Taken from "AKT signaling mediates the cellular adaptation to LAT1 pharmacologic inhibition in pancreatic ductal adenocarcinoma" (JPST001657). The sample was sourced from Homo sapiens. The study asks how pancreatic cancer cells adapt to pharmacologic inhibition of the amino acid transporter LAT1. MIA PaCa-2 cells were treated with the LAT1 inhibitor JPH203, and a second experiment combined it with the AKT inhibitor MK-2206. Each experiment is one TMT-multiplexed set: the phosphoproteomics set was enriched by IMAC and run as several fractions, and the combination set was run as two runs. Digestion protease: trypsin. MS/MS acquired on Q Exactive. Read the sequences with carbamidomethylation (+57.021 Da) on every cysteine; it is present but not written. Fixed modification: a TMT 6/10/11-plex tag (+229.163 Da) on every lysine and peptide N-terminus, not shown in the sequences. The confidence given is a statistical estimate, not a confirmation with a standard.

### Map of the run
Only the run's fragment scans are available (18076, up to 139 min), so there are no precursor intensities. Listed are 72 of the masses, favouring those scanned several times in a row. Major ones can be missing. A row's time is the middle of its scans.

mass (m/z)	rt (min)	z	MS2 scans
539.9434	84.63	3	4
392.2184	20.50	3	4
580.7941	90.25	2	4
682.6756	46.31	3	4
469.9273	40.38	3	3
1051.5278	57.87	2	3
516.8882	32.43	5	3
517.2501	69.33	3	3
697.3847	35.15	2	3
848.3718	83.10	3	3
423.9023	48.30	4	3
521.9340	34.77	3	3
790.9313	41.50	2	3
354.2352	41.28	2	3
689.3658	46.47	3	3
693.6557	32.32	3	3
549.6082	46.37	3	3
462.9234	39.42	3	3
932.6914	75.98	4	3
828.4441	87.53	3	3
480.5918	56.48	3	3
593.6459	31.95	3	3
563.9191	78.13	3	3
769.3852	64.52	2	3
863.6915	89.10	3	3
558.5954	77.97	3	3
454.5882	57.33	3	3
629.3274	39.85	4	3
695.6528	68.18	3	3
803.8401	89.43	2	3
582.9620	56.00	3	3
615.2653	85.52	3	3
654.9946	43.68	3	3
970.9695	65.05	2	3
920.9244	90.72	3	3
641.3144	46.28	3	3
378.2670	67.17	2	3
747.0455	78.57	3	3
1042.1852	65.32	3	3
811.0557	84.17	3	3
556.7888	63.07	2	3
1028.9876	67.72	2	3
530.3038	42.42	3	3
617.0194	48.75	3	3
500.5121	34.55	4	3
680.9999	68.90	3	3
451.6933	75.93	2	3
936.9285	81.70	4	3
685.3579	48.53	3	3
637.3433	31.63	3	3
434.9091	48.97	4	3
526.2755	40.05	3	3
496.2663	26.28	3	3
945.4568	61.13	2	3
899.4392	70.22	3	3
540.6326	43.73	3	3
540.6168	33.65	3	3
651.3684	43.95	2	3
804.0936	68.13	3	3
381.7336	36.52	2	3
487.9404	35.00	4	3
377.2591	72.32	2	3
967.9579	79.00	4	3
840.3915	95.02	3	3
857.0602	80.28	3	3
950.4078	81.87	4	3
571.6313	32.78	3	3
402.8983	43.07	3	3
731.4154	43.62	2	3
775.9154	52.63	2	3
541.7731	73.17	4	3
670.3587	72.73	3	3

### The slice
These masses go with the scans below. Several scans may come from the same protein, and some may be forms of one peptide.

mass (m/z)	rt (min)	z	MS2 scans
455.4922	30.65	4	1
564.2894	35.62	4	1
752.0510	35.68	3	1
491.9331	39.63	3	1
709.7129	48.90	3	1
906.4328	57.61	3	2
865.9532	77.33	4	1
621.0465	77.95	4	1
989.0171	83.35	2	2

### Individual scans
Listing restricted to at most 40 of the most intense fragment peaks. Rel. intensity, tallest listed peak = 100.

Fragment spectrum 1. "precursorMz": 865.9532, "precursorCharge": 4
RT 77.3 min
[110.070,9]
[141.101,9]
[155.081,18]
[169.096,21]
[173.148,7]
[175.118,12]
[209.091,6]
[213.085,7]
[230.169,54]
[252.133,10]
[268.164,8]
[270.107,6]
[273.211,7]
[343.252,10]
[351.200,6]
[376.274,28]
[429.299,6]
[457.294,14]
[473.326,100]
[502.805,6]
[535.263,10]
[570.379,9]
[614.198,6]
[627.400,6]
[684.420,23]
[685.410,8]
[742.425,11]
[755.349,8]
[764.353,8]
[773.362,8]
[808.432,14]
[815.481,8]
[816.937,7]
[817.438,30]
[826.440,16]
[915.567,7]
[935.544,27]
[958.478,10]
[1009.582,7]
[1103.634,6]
Likeliest peptide: AGVLGGPAT[Phospho]PASGPGPASAEPAVTEPGLGPDPK, high, 85%
From: DNA methyltransferase 1-associated protein 1 (DMAP1, Q9NPF5)
Peak annotations:
| m/z | ion |
|---|---|
| 376.274 | y1 |
| 473.326 | y2 |
| 685.410 | y4 |
| 742.425 | y5 |
| 1009.582 | y8 |
| 457.294 | b3 |
| 570.379 | b4 |
| 627.400 | b5 |
| 684.420 | b6 |
| 935.544 | b9-H3PO4 |
| 1103.634 | b11-H3PO4 |
| 273.211 | a1 |
| 429.299 | a3 |
| 141.101 | int. PA-CO |
| 155.081 | int. GP |
| 169.096 | int. PA |
| 213.085 | int. PD |
| 252.133 | int. PGP |
| 268.164 | int. PAV |
| 270.107 | int. GPD |
| 230.169 | whole tag |

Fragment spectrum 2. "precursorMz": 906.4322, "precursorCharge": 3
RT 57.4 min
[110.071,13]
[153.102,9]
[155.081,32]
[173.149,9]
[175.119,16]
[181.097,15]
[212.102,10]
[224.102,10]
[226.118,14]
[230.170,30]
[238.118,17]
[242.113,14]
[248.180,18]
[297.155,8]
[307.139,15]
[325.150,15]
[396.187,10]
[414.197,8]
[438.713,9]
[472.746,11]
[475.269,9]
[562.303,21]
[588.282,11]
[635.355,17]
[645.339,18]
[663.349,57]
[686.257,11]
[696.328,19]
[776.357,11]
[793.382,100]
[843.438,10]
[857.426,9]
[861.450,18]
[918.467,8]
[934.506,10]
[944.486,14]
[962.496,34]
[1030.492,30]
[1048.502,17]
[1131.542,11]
Likeliest peptide: SGTSTPTTPGSTAIT[Phospho]PGTPPSYSSR, moderate, 65%; or SGTSTPTTPGSTAITPGT[Phospho]PPSYSSR, very low, 20%
From: Microtubule-associated protein 2 (MAP2, P11137)
Peak annotations (first sequence):
| m/z | ion |
|---|---|
| 175.119 | y1 |
| 696.328 | y6 |
| 793.382 | y7 |
| 1048.502 | y10 |
| 475.269 | b3 |
| 562.303 | b4 |
| 663.349 | b5 |
| 861.450 | b7 |
| 962.496 | b8 |
| 776.357 | y7-NH3 |
| 438.713 | y8-H2O 2+ |
| 1030.492 | y10-H2O |
| 1131.542 | y11-H3PO4 |
| 645.339 | b5-H2O |
| 843.438 | b7-H2O |
| 944.486 | b8-H2O |
| 635.355 | a5 |
| 934.506 | a8 |
| 155.081 | int. PG |
| 224.102 | int. PGS-H2O |
| 242.113 | int. PGS |
| 414.197 | int. PGSTA |
| 230.170 | whole tag |

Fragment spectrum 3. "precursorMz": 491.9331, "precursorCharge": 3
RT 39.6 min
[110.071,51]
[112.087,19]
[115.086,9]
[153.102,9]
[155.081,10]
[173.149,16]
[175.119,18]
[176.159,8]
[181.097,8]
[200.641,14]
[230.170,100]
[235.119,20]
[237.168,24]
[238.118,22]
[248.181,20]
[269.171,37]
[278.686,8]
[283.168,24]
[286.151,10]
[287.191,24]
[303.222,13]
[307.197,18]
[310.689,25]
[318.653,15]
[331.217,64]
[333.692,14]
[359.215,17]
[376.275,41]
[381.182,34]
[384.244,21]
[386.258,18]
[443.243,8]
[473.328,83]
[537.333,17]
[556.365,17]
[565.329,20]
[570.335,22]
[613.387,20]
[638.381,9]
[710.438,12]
Likeliest peptide: TPHTPGT[Phospho]PK, very high, 99%
From: Microtubule-associated protein 2 (MAP2, P11137)
Peak annotations:
| m/z | ion |
|---|---|
| 376.275 | y1 |
| 473.328 | y2 |
| 237.168 | y2 2+ |
| 331.217 | b1 |
| 565.329 | b3 |
| 283.168 | b3 2+ |
| 333.692 | b4 2+ |
| 556.365 | y3-H3PO4 |
| 278.686 | y3-H3PO4 2+ |
| 613.387 | y4-H3PO4 |
| 307.197 | y4-H3PO4 2+ |
| 710.438 | y5-H3PO4 |
| 303.222 | a1 |
| 537.333 | a3 |
| 155.081 | int. PG |
| 235.119 | int. PH |
| 110.071 | imm. H |
| 230.170 | whole tag |

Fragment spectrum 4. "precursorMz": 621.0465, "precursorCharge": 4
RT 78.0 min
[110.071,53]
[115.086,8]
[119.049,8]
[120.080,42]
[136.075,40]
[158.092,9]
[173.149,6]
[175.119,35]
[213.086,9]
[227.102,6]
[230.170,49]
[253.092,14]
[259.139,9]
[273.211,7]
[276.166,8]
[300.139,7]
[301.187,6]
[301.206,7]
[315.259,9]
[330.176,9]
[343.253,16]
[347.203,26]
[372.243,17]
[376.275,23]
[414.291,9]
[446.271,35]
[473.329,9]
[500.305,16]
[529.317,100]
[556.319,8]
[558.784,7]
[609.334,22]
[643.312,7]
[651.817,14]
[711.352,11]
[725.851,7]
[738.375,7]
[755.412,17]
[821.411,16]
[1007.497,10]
Likeliest peptide: IADPEHDHTGFLT[Phospho]EYVATR, very high, 98%
From: Mitogen-activated protein kinase 3 (MAPK3, P27361)
Peak annotations:
| m/z | ion |
|---|---|
| 175.119 | y1 |
| 276.166 | y2 |
| 347.203 | y3 |
| 446.271 | y4 |
| 609.334 | y5 |
| 738.375 | y6 |
| 343.253 | b1 |
| 414.291 | b2 |
| 529.317 | b3 |
| 755.412 | b5 |
| 1007.497 | b7 |
| 651.817 | b10 2+ |
| 158.092 | y1-NH3 |
| 259.139 | y2-NH3 |
| 330.176 | y3-NH3 |
| 821.411 | y7-H3PO4 |
| 315.259 | a1 |
| 213.086 | int. DP |
| 227.102 | int. PE |
| 253.092 | int. HD |
| 110.071 | imm. H |
| 120.080 | imm. F |
| 136.075 | imm. Y |
| 230.170 | whole tag |

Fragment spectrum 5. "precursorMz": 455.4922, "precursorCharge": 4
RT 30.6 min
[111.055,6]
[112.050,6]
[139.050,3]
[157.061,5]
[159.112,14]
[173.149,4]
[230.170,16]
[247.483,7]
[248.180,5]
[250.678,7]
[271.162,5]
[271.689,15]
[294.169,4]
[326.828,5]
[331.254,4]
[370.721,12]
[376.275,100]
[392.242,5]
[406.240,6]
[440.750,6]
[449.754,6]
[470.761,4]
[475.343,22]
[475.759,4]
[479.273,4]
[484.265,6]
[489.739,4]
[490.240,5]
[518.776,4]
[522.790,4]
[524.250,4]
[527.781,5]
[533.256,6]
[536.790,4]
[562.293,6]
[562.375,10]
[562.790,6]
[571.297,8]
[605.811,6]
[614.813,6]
Likeliest peptide: RRES[Phospho]ASSSSSVK, very high, 98%
From: DNA methyltransferase 1-associated protein 1 (DMAP1, Q9NPF5)
Peak annotations:
| m/z | ion |
|---|---|
| 376.275 | y1 |
| 475.343 | y2 |
| 562.375 | y3 |
| 271.689 | b2 2+ |
| 370.721 | b4-H3PO4 2+ |
| 406.240 | b5-H3PO4 2+ |
| 449.754 | b6-H3PO4 2+ |
| 489.739 | b6-H2O 2+ |
| 490.240 | b6-NH3 2+ |
| 533.256 | b7-H2O 2+ |
| 536.790 | b8-H3PO4 2+ |
| 230.170 | whole tag |

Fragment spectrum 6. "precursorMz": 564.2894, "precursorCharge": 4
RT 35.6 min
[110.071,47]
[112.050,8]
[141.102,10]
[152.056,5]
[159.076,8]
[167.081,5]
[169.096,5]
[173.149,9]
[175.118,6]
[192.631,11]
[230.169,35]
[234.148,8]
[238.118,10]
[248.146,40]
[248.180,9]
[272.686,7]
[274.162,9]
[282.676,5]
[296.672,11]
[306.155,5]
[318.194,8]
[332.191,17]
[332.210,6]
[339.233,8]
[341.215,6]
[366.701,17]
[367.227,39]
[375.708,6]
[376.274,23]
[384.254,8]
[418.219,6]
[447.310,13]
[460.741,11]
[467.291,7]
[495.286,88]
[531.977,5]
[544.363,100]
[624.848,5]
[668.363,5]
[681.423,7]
Likeliest peptide: HQPASASSTAAS[Phospho]PAHPAK, low, 40%; or HQPASASS[Phospho]TAASPAHPAK, very low, 20%; or HQPASASST[Phospho]AASPAHPAK, very low, 20%; or HQPAS[Phospho]ASSTAASPAHPAK, very low, 10%
From: E1A-binding protein p400 (EP400, Q96L91)
Peak annotations (first sequence):
| m/z | ion |
|---|---|
| 376.274 | y1 |
| 447.310 | y2 |
| 544.363 | y3 |
| 272.686 | y3 2+ |
| 681.423 | y4 |
| 341.215 | y4 2+ |
| 367.227 | b1 |
| 495.286 | b2 |
| 248.146 | b2 2+ |
| 296.672 | b3 2+ |
| 332.191 | b4 2+ |
| 375.708 | b5 2+ |
| 624.848 | y11-H3PO4 2+ |
| 668.363 | y12-H3PO4 2+ |
| 366.701 | b5-H2O 2+ |
| 339.233 | a1 |
| 467.291 | a2 |
| 141.102 | int. PA-CO |
| 159.076 | int. AS |
| 169.096 | int. PA |
| 306.155 | int. PAH |
| 110.071 | imm. H |
| 230.169 | whole tag |

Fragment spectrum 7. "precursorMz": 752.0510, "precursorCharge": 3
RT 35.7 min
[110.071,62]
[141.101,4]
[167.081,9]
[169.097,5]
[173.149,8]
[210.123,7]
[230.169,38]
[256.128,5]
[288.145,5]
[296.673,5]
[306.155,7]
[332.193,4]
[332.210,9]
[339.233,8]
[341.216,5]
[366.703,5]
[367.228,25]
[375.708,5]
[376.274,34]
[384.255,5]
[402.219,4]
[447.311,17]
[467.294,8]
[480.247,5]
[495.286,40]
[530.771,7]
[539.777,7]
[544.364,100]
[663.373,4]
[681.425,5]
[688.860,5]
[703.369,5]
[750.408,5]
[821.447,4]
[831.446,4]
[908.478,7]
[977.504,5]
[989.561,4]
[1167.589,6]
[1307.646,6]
Likeliest peptide: HQPASASSTAAS[Phospho]PAHPAK, low, 50%; or HQPASASS[Phospho]TAASPAHPAK, very low, 25%; or HQPASASST[Phospho]AASPAHPAK, very low, 20%
From: E1A-binding protein p400 (EP400, Q96L91)
Peak annotations (first sequence):
| m/z | ion |
|---|---|
| 376.274 | y1 |
| 447.311 | y2 |
| 544.364 | y3 |
| 681.425 | y4 |
| 341.216 | y4 2+ |
| 367.228 | b1 |
| 495.286 | b2 |
| 296.673 | b3 2+ |
| 663.373 | b4 |
| 332.193 | b4 2+ |
| 750.408 | b5 |
| 375.708 | b5 2+ |
| 821.447 | b6 |
| 908.478 | b7 |
| 1167.589 | b10 |
| 989.561 | y8-H3PO4 |
| 831.446 | y16-H3PO4 2+ |
| 366.703 | b5-H2O 2+ |
| 402.219 | b6-H2O 2+ |
| 977.504 | b8-H2O |
| 539.777 | b9-H2O 2+ |
| 1307.646 | b12-H3PO4 |
| 339.233 | a1 |
| 467.294 | a2 |
| 141.101 | int. PA-CO |
| 169.097 | int. PA |
| 256.128 | int. PAS |
| 306.155 | int. PAH |
| 110.071 | imm. H |
| 230.169 | whole tag |

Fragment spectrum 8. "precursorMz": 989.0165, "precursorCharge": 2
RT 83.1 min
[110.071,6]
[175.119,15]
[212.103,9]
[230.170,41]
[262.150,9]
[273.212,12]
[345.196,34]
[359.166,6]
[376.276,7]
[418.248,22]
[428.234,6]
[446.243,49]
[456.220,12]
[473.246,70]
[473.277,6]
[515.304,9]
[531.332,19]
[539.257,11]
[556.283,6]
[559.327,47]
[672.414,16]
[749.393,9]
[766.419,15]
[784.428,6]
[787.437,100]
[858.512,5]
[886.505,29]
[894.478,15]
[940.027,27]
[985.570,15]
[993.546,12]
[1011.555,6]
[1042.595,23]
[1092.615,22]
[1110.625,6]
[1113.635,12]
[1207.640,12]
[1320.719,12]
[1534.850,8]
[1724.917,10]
Likeliest peptide: DTIIDVVGAPLT[Phospho]PNSR, very high, 99%
From: DNA methyltransferase 1-associated protein 1 (DMAP1, Q9NPF5)
Peak annotations:
| m/z | ion |
|---|---|
| 175.119 | y1 |
| 262.150 | y2 |
| 473.246 | y4 |
| 345.196 | b1 |
| 446.243 | b2 |
| 559.327 | b3 |
| 672.414 | b4 |
| 787.437 | b5 |
| 886.505 | b6 |
| 985.570 | b7 |
| 1042.595 | b8 |
| 1113.635 | b9 |
| 359.166 | y3-NH3 |
| 456.220 | y4-NH3 |
| 556.283 | y5-H3PO4 |
| 766.419 | y7-H3PO4 |
| 894.478 | y9-H3PO4 |
| 993.546 | y10-H3PO4 |
| 1092.615 | y11-H3PO4 |
| 1207.640 | y12-H3PO4 |
| 1320.719 | y13-H3PO4 |
| 1534.850 | y15-H3PO4 |
| 428.234 | b2-H2O |
| 418.248 | a2 |
| 531.332 | a3 |
| 858.512 | a6 |
| 940.027 | parent-H3PO4 2+ |
| 212.103 | int. PN |
| 230.170 | whole tag |

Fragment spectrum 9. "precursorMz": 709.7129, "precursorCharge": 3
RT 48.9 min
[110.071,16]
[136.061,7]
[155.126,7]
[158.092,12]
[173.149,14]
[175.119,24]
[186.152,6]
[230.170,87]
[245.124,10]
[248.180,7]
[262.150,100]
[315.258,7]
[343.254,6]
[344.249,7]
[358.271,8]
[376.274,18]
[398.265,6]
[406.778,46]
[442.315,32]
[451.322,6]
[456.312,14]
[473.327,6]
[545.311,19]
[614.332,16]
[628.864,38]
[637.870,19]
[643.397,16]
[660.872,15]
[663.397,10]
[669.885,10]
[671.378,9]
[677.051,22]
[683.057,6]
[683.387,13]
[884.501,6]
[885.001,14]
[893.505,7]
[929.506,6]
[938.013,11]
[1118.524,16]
Likeliest peptide: RKS[Phospho]VPSETVVEDSR, high, 90%
From: Microtubule-associated protein 2 (MAP2, P11137)
Peak annotations:
| m/z | ion |
|---|---|
| 175.119 | y1 |
| 262.150 | y2 |
| 1118.524 | y10 |
| 158.092 | y1-NH3 |
| 245.124 | y2-NH3 |
| 893.505 | b3-NH3 |
| 406.778 | b3-H3PO4 2+ |
| 456.312 | b4-H3PO4 2+ |
| 545.311 | b5-NH3 2+ |
| 663.397 | b8-H3PO4 2+ |
| 884.501 | b12-H3PO4 2+ |
| 358.271 | a1 |
| 677.051 | parent-H3PO4 3+ |
| 230.170 | whole tag |

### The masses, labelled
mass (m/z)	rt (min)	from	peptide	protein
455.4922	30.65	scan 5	RRES[Phospho]ASSSSSVK	DMAP1
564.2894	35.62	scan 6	HQPASASSTAAS[Phospho]PAHPAK (site uncertain)	EP400
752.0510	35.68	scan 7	HQPASASSTAAS[Phospho]PAHPAK (site uncertain)	EP400
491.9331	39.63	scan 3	TPHTPGT[Phospho]PK	MAP2
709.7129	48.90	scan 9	RKS[Phospho]VPSETVVEDSR	MAP2
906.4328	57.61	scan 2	SGTSTPTTPGSTAIT[Phospho]PGTPPSYSSR (site uncertain)	MAP2
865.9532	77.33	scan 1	AGVLGGPAT[Phospho]PASGPGPASAEPAVTEPGLGPDPK	DMAP1
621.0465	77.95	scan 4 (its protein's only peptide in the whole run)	IADPEHDHTGFLT[Phospho]EYVATR	MAPK3 (rests on one peptide)
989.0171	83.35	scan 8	DTIIDVVGAPLT[Phospho]PNSR	DMAP1

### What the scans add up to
- Scans 1, 5 and 8: 3 peptides of DNA methyltransferase 1-associated protein 1 (DMAP1, Q9NPF5). These scans cover residues 401-449 and 451-462 of its 467 residues.
- Scans 2, 3 and 9: 3 peptides of Microtubule-associated protein 2 (MAP2, P11137). These scans cover residues 831-844, 1588-1612 and 1625-1633 of its 1827 residues.